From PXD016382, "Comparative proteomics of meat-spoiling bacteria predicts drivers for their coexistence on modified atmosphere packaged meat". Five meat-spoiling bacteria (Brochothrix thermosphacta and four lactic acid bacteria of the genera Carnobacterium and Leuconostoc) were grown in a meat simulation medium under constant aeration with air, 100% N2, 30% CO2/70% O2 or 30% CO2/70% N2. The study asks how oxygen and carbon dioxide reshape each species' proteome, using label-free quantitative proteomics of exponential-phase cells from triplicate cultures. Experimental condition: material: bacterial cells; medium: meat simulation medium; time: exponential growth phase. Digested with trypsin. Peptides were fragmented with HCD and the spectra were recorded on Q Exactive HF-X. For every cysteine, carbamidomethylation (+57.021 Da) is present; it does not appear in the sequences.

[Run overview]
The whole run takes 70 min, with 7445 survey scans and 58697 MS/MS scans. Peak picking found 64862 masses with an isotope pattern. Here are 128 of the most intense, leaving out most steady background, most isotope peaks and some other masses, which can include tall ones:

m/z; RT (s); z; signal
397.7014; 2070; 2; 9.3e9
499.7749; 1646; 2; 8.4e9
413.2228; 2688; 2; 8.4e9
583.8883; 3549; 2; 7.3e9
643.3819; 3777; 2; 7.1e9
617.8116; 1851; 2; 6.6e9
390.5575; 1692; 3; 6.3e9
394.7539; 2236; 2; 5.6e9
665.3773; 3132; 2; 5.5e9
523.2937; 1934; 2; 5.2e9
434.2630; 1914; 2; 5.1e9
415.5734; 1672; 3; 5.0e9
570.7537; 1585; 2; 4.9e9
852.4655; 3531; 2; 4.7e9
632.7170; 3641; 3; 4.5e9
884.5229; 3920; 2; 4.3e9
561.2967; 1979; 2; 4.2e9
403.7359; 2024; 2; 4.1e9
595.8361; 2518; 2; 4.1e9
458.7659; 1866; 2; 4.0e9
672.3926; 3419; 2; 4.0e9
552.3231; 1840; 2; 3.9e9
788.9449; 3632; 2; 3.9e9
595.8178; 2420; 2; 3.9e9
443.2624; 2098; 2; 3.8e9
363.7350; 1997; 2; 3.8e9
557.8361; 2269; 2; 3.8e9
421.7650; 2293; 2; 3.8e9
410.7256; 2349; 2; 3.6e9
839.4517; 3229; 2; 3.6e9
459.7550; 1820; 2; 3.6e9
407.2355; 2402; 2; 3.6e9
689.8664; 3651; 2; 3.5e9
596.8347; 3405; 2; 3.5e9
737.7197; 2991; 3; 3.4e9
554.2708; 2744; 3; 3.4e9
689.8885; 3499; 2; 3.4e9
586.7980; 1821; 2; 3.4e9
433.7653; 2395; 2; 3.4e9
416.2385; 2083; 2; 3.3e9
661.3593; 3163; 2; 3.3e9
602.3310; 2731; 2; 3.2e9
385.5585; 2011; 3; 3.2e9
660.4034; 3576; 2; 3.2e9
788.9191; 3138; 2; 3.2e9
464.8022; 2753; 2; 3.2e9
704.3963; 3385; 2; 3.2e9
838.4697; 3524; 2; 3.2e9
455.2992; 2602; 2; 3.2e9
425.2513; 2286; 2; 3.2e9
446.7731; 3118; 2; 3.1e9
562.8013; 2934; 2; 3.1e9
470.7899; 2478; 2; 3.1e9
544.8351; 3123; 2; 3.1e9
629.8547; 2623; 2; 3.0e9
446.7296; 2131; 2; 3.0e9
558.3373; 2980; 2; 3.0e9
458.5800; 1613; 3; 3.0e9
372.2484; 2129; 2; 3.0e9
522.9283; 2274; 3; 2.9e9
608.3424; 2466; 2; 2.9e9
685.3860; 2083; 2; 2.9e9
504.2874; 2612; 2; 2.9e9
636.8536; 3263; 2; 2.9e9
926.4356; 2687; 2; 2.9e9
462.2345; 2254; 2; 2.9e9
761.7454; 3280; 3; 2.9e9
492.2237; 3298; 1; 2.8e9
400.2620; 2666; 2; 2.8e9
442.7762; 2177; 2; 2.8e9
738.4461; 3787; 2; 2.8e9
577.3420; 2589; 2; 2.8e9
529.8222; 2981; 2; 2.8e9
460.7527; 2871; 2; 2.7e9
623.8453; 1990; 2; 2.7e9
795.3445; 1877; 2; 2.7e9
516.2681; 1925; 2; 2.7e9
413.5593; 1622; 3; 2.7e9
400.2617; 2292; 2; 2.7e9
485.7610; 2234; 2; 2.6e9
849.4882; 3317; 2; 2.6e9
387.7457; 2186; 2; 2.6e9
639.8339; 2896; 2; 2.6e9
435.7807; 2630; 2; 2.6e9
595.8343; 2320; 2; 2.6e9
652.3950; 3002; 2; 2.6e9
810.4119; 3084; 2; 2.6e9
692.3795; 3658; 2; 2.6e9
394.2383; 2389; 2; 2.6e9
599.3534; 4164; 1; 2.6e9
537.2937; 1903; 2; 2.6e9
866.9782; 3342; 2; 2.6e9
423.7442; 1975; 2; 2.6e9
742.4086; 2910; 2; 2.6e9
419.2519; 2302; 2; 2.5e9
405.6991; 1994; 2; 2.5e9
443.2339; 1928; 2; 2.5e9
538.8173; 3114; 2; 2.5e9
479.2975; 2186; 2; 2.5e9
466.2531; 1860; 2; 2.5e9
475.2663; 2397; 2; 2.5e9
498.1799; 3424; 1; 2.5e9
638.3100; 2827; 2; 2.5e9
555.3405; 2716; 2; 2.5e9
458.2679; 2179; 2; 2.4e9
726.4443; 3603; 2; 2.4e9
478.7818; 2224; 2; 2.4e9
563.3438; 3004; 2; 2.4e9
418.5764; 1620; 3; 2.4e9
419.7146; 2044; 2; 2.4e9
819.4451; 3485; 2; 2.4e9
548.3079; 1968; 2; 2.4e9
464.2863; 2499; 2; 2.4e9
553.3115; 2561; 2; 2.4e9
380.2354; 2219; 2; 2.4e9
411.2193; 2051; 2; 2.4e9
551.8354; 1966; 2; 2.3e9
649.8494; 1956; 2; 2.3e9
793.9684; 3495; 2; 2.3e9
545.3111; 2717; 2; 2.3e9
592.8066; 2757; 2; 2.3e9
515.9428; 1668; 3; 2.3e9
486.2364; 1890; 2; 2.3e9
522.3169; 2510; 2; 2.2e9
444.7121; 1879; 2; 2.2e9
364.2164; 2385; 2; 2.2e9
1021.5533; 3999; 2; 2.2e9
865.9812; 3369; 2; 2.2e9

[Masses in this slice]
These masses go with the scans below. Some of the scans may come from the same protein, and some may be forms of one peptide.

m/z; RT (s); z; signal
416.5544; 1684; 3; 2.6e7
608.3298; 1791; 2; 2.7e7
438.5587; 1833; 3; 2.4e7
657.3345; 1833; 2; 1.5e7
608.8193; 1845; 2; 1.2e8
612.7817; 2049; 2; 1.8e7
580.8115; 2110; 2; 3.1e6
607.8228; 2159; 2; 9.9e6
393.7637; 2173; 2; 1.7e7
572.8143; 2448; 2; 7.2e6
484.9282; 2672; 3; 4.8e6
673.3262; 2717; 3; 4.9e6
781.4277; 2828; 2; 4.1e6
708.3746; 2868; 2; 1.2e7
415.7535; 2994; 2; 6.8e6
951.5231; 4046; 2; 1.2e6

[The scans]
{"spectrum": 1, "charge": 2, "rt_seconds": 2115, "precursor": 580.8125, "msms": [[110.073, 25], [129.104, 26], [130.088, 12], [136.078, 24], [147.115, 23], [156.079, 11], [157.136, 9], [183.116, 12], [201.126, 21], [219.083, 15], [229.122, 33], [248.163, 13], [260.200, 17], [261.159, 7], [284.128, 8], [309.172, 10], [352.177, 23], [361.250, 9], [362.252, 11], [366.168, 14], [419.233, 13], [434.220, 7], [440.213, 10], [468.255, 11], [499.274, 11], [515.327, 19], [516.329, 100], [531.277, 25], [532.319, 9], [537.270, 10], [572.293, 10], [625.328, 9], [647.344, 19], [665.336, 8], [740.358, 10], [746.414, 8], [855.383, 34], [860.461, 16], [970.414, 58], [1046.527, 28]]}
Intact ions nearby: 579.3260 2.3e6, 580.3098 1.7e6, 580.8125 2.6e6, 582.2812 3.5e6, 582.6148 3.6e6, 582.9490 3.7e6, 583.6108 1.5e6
ID: VPDAINGVTM(ox)K
Confidence in the match: 90%
From: Penicillin-binding transpeptidase domain-containing protein (CNY62_03105, A0A1D2LX13)
Assignments: y1-NH3 130.088, y1 147.115, y10^2 531.277, precursor-NH3^2 572.293, y6 665.336

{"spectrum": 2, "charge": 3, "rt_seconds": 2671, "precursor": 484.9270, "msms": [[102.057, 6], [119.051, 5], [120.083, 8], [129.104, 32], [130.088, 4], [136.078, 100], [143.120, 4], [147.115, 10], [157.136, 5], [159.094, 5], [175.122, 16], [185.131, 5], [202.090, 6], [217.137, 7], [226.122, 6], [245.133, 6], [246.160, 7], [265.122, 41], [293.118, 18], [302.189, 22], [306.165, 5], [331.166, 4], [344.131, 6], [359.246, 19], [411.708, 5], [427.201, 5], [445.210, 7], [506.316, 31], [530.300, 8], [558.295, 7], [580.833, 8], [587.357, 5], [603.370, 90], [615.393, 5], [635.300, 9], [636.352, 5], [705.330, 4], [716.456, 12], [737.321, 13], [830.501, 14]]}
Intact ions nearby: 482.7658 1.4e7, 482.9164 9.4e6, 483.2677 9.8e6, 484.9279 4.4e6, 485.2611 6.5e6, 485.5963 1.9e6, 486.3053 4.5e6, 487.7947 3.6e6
ID: YESDKNLPFLAR
Confidence in the match: 99%
From: Penicillin-binding transpeptidase domain-containing protein (CNY62_03105, A0A1D2LX13)
Assignments: immonium E 102.057, immonium F 120.083, immonium Y 136.078, int LA-CO 157.136, y1 175.122, int LA 185.131, int PF-CO 217.137, int PF 245.133, y2 246.160, a2 265.122, b2 293.118, y5^2 302.189, int SDK 331.166, y3 359.246, int SDKN 445.210, y4 506.316, y10^2 580.833, y5 603.370, y11-H2O^2 636.352, y6 716.456, b6 737.321, y7 830.501

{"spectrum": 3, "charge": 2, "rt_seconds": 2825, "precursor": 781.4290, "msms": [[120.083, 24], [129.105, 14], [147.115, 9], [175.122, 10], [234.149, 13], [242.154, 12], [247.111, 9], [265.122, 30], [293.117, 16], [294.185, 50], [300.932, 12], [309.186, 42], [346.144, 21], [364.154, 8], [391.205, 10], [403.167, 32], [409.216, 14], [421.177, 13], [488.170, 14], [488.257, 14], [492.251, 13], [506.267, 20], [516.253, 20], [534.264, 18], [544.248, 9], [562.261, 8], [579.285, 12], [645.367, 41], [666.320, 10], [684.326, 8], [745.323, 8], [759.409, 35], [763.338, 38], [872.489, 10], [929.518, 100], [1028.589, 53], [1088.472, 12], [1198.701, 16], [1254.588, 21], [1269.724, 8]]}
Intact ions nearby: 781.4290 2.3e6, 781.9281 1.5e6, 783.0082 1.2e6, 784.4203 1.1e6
ID: EYAGLVGINPNTVSK
Confidence in the match: 99%
From: GntR family transcriptional regulator (ytrA, A0A1D2K9I9)
Assignments: y1-H2O 129.105, y1 147.115, y2 234.149, int AGL 242.154, a2 265.122, b2 293.117, b3-H2O 346.144, b3 364.154, b4-H2O 403.167, b4 421.177, a5 506.267, b5-H2O 516.253, b5 534.264, y6 645.367, y7 759.409, y8 872.489, y9 929.518, y10 1028.589, y12 1198.701, y13 1269.724

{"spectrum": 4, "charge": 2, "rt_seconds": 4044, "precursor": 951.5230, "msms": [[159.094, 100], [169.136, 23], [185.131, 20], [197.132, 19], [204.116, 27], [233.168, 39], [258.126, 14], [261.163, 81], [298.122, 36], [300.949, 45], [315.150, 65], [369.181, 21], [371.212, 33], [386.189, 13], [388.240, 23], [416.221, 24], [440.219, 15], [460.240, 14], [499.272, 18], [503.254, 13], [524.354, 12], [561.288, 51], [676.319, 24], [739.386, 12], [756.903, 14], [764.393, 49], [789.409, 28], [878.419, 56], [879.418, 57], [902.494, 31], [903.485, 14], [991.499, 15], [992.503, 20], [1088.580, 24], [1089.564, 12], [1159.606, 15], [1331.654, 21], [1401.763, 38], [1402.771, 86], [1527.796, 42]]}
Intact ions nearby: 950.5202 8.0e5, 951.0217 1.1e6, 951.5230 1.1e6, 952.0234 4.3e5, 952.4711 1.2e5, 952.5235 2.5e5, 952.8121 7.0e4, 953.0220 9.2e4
ID: IAWQPSLIIPFMSPGDK as its M+2 isotope
Confidence in the match: 90%
From: Penicillin-binding transpeptidase domain-containing protein (CNY62_03105, A0A1D2LX13)
Assignments: immonium W 159.094, b2 185.131, b3 371.212, int AWQ 386.189, y4 416.221, b4 499.272, y5 503.254, int PSLII 524.354, y14-NH3^2 756.903, y8 878.419, y8 13C 879.418, y9 991.499, y9 13C 992.503, y13 1401.763, y13 13C 1402.771
Probable second peptide in the scan: FLLPVGDAWIIDTPGMR (2+), giving b2 261.163, y4 460.240, y5 561.288, y6 676.319, y8 902.494, y10 1159.606, y12 1331.654

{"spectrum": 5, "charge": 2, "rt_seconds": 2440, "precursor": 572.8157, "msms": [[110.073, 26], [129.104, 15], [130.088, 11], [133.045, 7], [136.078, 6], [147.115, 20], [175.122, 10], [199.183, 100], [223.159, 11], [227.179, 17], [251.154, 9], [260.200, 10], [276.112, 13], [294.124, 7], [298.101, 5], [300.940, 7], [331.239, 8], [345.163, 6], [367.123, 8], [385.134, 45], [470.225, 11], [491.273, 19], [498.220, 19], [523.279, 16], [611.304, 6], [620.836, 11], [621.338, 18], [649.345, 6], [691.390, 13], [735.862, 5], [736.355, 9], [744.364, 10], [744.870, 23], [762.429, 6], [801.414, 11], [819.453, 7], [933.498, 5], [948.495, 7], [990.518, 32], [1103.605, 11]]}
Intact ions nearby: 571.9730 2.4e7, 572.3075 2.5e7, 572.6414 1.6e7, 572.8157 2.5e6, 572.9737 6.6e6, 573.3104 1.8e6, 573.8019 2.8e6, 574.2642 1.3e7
Compared with scan 1, the neutral mass is about 15.99 Da lighter. Shared peaks include that scan's y1. Moved by the same mass, divided by the ion's charge: that scan's y6 to 649.345, y10^2 to 523.279.
ID: VPDAINGVTMK
Confidence in the match: 90%
From: Penicillin-binding transpeptidase domain-containing protein (CNY62_03105, A0A1D2LX13)
Assignments: y1-H2O 129.104, y1-NH3 130.088, y1 147.115, y10^2 523.279, y6 649.345, y7 762.429, y9 948.495
Probable second peptide in the scan: IISCHIGNGASICAIK (3+), giving b2 227.179, y2 260.200, y3 331.239, y4 491.273, b5 611.304, y6 691.390, y8 819.453, y9 933.498, y10 990.518, y11 1103.605

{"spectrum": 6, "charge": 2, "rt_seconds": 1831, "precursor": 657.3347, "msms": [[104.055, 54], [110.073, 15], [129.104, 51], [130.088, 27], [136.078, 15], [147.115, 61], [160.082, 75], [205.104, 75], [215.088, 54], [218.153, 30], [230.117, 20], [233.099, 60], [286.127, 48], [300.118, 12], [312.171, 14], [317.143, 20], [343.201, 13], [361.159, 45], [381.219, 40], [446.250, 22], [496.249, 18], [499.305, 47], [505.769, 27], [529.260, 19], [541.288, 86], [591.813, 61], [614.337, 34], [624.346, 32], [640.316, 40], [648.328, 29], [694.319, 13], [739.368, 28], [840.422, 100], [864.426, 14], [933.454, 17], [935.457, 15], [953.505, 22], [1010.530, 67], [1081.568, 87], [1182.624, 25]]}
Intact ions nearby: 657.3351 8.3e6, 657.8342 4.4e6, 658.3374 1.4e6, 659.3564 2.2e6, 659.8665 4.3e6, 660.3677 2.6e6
ID: MTAGITDKDYAK
Confidence in the match: 99%
From: Penicillin-binding transpeptidase domain-containing protein (CNY62_03105, A0A1D2LX13)
Assignments: immonium M 104.055, y1-H2O 129.104, y1-NH3 130.088, immonium Y 136.078, y1 147.115, a2 205.104, b2-H2O 215.088, y2 218.153, int TAG 230.117, b2 233.099, b3-H2O 286.127, int TAGI 343.201, b4 361.159, y3 381.219, y4 496.249, y9^2 505.769, y10^2 541.288, y11^2 591.813, y5 624.346, precursor-H2O^2 648.328, y6 739.368, y7 840.422, b9 933.454, y8 953.505, y9 1010.530, y10 1081.568, y11 1182.624

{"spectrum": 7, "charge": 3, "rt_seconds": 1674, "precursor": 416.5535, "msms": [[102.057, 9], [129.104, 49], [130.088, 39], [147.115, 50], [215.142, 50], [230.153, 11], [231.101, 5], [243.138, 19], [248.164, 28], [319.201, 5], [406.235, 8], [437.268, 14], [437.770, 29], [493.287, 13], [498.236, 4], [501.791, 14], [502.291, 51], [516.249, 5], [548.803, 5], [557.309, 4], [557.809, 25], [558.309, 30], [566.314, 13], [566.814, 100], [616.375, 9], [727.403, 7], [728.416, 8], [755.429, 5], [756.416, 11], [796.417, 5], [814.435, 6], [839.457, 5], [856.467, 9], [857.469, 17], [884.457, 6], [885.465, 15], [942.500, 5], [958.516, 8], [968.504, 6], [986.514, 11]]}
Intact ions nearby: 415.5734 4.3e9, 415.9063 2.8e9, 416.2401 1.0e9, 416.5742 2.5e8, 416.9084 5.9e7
ID: unassigned

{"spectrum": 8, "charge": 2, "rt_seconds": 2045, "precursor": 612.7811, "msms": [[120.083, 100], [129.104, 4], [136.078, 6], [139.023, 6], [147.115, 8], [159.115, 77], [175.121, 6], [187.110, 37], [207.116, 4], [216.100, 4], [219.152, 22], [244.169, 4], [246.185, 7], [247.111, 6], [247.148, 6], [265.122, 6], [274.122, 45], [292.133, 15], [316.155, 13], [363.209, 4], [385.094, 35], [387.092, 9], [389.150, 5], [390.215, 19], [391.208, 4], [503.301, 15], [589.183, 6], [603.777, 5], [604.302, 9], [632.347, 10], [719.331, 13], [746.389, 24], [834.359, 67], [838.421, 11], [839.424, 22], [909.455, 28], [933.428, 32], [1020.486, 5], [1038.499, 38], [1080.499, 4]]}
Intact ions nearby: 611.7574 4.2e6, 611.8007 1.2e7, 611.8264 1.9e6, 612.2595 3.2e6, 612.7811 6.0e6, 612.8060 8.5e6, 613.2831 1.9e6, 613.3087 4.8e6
ID: GSFVDDNDEVK
Confidence in the match: 99%
From: Penicillin-binding transpeptidase domain-containing protein (CNY62_03105, A0A1D2LX13)
Assignments: immonium F 120.083, y1-H2O 129.104, y1 147.115, int FV-CO 219.152, y2 246.185, int FV 247.148, b3-H2O 274.122, b3 292.133, precursor-H2O^2 603.777, y5 604.302, y6 719.331, y7 834.359, y8 933.428, y9 1080.499
Probable second peptide in the scan: SVEYNELSQR (2+), giving y1 175.121, b2 187.110, b3 316.155, y3 390.215, y4 503.301, y5 632.347, y6 746.389, y7 909.455, y8 1038.499

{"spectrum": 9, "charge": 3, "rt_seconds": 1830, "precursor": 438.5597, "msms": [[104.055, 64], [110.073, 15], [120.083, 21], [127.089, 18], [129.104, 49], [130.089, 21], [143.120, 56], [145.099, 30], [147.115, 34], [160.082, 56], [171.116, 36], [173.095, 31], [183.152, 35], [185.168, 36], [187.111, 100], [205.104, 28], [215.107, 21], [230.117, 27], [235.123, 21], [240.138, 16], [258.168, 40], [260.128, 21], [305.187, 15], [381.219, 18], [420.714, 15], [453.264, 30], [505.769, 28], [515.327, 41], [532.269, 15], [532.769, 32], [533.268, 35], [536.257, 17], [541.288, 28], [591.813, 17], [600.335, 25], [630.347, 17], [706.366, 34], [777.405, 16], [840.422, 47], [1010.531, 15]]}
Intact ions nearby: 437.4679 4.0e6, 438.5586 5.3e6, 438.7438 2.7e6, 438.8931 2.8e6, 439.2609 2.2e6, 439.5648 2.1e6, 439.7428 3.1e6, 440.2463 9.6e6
The same neutral mass as scan 6, at another charge and at about the same time. Recurring here: that scan's y1, y3, y7, y9, y9^2, y10^2 and y11^2.
ID: MTAGITDKDYAK
Confidence in the match: 99%
From: Penicillin-binding transpeptidase domain-containing protein (CNY62_03105, A0A1D2LX13)
Assignments: immonium M 104.055, y1-H2O 129.104, y1-NH3 130.089, y1 147.115, a2 205.104, int TAG 230.117, y3 381.219, y7^2 420.714, y9^2 505.769, y10-NH3^2 532.769, y10-NH3^2 13C 533.268, y10^2 541.288, y11^2 591.813, y7 840.422, y9 1010.531

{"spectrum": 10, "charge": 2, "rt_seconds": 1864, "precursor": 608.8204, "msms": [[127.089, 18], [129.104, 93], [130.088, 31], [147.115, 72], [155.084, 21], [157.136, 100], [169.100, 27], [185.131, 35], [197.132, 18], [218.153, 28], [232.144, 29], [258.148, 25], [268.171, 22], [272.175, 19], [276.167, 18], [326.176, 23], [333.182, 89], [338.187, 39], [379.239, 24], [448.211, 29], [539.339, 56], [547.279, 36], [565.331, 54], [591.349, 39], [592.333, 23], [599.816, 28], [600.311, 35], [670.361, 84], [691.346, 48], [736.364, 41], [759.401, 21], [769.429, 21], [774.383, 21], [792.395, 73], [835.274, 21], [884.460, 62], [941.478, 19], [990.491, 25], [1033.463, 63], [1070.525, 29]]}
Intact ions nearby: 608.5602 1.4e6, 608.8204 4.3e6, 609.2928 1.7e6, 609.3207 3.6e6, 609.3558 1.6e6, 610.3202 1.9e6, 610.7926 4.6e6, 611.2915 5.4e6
ID: RGEIVDVN(deam)GEK
Confidence in the match: 99%
From: Penicillin-binding transpeptidase domain-containing protein (CNY62_03105, A0A1D2LX13)
Assignments: y1-H2O 129.104, y1-NH3 130.088, y1 147.115, y2-H2O 258.148, y3 333.182, y4 448.211, y5 547.279, precursor-H2O^2 599.816, precursor-NH3^2 600.311, b6 670.361, b7 769.429, b8 884.460, b9 941.478, b10 1070.525

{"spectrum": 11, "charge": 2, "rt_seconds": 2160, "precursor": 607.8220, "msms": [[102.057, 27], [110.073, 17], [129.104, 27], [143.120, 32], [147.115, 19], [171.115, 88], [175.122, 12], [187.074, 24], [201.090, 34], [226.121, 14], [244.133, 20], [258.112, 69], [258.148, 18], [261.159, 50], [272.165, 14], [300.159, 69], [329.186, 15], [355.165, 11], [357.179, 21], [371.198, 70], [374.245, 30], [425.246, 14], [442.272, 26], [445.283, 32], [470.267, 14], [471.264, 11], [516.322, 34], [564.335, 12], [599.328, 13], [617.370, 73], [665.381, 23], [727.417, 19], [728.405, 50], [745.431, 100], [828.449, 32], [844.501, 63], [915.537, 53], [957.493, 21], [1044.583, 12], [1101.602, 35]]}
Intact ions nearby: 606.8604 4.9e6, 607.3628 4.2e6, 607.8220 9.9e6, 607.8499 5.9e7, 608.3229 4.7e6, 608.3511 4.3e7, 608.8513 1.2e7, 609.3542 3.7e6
ID: SGLEYTFNKR
Confidence in the match: 90%
From: Penicillin-binding transpeptidase domain-containing protein (CNY62_03105, A0A1D2LX13)
Assignments: immonium E 102.057, y1 175.122, b3 258.148, y4 564.335, y5 665.381, y6 828.449, y7 957.493
Probable second peptide in the scan: LGEAVQTAALNK (2+), giving y1 147.115, b2 171.115, y2 261.159, b3 300.159, b4 371.198, y3 374.245, y4 445.283, b5 470.267, y5 516.322, y6 617.370, y7 745.431, y8 844.501, y9 915.537, y10 1044.583, y11 1101.602

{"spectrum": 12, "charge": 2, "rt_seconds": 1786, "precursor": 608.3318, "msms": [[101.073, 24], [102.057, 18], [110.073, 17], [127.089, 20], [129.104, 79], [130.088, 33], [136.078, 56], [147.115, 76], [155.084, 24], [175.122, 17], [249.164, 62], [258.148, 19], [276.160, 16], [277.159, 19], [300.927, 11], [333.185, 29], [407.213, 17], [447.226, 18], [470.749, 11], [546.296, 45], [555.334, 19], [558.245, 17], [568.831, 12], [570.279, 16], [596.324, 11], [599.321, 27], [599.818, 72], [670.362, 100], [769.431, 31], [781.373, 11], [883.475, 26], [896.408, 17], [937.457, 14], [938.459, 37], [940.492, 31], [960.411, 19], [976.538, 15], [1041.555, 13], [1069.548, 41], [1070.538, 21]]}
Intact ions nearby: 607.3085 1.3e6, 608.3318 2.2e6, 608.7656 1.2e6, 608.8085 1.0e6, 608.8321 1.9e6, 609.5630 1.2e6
Against scan 10, this peptide measures about 0.98 Da lighter. The peaks in common include scan 10's b6, b7, y1 and y3. Moved by the same mass: that scan's b8 to 883.475, b9 to 940.492, b10 to 1069.548, y4 to 447.226, y5 to 546.296.
ID: RGEIVDVNGEK
Confidence in the match: 99%
From: Penicillin-binding transpeptidase domain-containing protein (CNY62_03105, A0A1D2LX13)
Assignments: immonium E 102.057, y1-H2O 129.104, y1-NH3 130.088, y1 147.115, y2-H2O 258.148, y2 276.160, y3 333.185, y4 447.226, b9^2 470.749, y5 546.296, b5 555.334, precursor-H2O^2 599.321, precursor-NH3^2 599.818, b6 670.362, b7 769.431, b8 883.475, b9 940.492, b10 1069.548

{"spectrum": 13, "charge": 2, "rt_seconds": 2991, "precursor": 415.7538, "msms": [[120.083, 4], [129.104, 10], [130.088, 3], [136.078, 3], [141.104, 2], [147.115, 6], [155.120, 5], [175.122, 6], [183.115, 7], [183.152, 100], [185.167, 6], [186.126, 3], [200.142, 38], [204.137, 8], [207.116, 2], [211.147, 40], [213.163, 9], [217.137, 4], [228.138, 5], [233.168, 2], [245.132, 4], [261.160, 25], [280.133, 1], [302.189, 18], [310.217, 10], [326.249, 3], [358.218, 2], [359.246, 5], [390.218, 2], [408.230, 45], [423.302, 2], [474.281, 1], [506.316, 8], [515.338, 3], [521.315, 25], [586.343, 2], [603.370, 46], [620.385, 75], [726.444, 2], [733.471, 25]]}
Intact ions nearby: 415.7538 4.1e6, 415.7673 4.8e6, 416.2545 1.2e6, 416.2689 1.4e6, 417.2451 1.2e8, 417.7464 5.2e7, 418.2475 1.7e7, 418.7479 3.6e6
Compared with scan 2, the neutral mass is about 622.27 Da lighter. Recurring here: that scan's y1, y3, y4, y5 and y5^2.
ID: NLPFLAR
Confidence in the match: 95%
From: Penicillin-binding transpeptidase domain-containing protein (CNY62_03105, A0A1D2LX13)
Assignments: immonium F 120.083, y1 175.122, a2 200.142, b2 228.138, y5^2 302.189, int LPF 358.218, y3 359.246, y4 506.316, y5-NH3 586.343, y5 603.370

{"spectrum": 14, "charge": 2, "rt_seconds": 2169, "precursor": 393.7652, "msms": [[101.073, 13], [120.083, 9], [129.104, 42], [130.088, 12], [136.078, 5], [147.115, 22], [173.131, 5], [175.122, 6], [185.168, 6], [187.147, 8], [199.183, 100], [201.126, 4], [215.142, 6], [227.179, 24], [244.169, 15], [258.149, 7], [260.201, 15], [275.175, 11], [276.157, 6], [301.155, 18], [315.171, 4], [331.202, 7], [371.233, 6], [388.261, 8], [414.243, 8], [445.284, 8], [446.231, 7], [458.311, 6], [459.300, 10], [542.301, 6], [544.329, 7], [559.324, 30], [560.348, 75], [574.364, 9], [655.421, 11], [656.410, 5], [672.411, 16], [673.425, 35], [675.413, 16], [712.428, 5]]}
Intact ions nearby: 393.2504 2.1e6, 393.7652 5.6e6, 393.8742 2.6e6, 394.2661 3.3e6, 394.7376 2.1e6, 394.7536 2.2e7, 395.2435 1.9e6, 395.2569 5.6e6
ID: ILTAQLK
Confidence in the match: 99%
From: Penicillin-binding transpeptidase domain-containing protein (CNY62_03105, A0A1D2LX13)
Assignments: immonium Q 101.073, y1-H2O 129.104, y1-NH3 130.088, y1 147.115, int LT-CO 187.147, a2 199.183, int LT 215.142, b2 227.179, y2 260.201, int TAQ 301.155, y3-NH3 371.233, y3 388.261, int LTAQ 414.243, y4 459.300, y5 560.348, y6-H2O 655.421, y6-NH3 656.410

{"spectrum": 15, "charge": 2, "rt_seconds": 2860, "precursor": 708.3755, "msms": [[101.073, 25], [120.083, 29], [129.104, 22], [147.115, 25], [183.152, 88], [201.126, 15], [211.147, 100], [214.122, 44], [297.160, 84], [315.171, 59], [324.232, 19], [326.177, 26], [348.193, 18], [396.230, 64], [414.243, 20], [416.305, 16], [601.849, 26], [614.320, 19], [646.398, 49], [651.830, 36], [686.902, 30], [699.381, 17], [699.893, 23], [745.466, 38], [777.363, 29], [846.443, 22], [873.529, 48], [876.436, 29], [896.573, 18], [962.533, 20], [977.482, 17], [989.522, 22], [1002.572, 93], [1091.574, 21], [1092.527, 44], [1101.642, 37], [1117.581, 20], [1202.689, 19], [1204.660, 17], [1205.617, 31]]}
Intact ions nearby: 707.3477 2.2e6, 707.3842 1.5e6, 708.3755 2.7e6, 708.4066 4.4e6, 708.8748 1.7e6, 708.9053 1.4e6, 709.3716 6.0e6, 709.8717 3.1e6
ID: LPLDMADAQLSNK
Confidence in the match: 99%
From: Penicillin-binding transpeptidase domain-containing protein (CNY62_03105, A0A1D2LX13)
Assignments: immonium Q 101.073, y1-H2O 129.104, y1 147.115, a2 183.152, b2 211.147, int LSN-H2O 297.160, int LSN 315.171, b3 324.232, int PLD 326.177, y3 348.193, y12^2 651.830, y8 846.443, y9 977.482

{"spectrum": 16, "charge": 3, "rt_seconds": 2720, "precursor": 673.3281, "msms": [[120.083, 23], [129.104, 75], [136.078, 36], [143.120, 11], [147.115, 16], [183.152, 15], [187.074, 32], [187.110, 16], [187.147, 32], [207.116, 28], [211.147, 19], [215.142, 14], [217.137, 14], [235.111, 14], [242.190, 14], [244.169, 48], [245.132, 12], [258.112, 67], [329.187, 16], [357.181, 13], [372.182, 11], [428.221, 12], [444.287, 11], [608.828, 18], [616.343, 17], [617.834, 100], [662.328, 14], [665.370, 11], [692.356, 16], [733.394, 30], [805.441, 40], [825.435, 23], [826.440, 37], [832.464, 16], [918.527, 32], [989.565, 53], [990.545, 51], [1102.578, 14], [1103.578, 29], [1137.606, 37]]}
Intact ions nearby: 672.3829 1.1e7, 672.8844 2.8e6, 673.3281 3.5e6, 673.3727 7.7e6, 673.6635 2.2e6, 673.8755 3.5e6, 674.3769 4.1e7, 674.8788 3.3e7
ID: AYEELKDTVGSYTAMDPK
Confidence in the match: 60%
Alternative assignments: none of these (confidence 40%)
From: Penicillin-binding transpeptidase domain-containing protein (CNY62_03105, A0A1D2LX13), if the peptide is right
Assignments: immonium Y 136.078, y1 147.115, a2 207.116, b2 235.111, y2 244.169, y6 662.328

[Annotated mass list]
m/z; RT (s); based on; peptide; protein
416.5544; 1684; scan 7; unlabelled; -
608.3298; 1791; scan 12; RGEIVDVNGEK; Penicillin-binding transpeptidase domain-containing protein (A0A1D2LX13)
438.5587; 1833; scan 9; MTAGITDKDYAK; Penicillin-binding transpeptidase domain-containing protein (A0A1D2LX13)
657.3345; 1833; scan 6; MTAGITDKDYAK; Penicillin-binding transpeptidase domain-containing protein (A0A1D2LX13)
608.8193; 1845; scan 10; RGEIVDVN(deam)GEK; Penicillin-binding transpeptidase domain-containing protein (A0A1D2LX13)
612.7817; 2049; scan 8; GSFVDDNDEVK; Penicillin-binding transpeptidase domain-containing protein (A0A1D2LX13)
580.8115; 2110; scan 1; VPDAINGVTM(ox)K; Penicillin-binding transpeptidase domain-containing protein (A0A1D2LX13)
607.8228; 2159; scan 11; SGLEYTFNKR; Penicillin-binding transpeptidase domain-containing protein (A0A1D2LX13)
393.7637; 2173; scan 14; ILTAQLK; Penicillin-binding transpeptidase domain-containing protein (A0A1D2LX13)
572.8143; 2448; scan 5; VPDAINGVTMK; Penicillin-binding transpeptidase domain-containing protein (A0A1D2LX13)
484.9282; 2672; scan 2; YESDKNLPFLAR; Penicillin-binding transpeptidase domain-containing protein (A0A1D2LX13)
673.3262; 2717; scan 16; AYEELKDTVGSYTAMDPK (uncertain); Penicillin-binding transpeptidase domain-containing protein (A0A1D2LX13), if the peptide is right
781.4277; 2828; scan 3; EYAGLVGINPNTVSK; ytrA
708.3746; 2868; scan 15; LPLDMADAQLSNK; Penicillin-binding transpeptidase domain-containing protein (A0A1D2LX13)
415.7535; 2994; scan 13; NLPFLAR; Penicillin-binding transpeptidase domain-containing protein (A0A1D2LX13)
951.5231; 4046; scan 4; IAWQPSLIIPFMSPGDK as its M+2 isotope; Penicillin-binding transpeptidase domain-containing protein (A0A1D2LX13)

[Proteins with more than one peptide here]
- Scans 1, 2, 4, 5, 6, 8, 9, 10, 11, 12, 13, 14 and 15: 10 peptides of Penicillin-binding transpeptidase domain-containing protein (CNY62_03105, A0A1D2LX13). These scans cover residues 133-160, 170-180, 220-226, 247-257, 300-309, 389-412 and 511-523 of its 679 residues. Scan 16 may belong here too.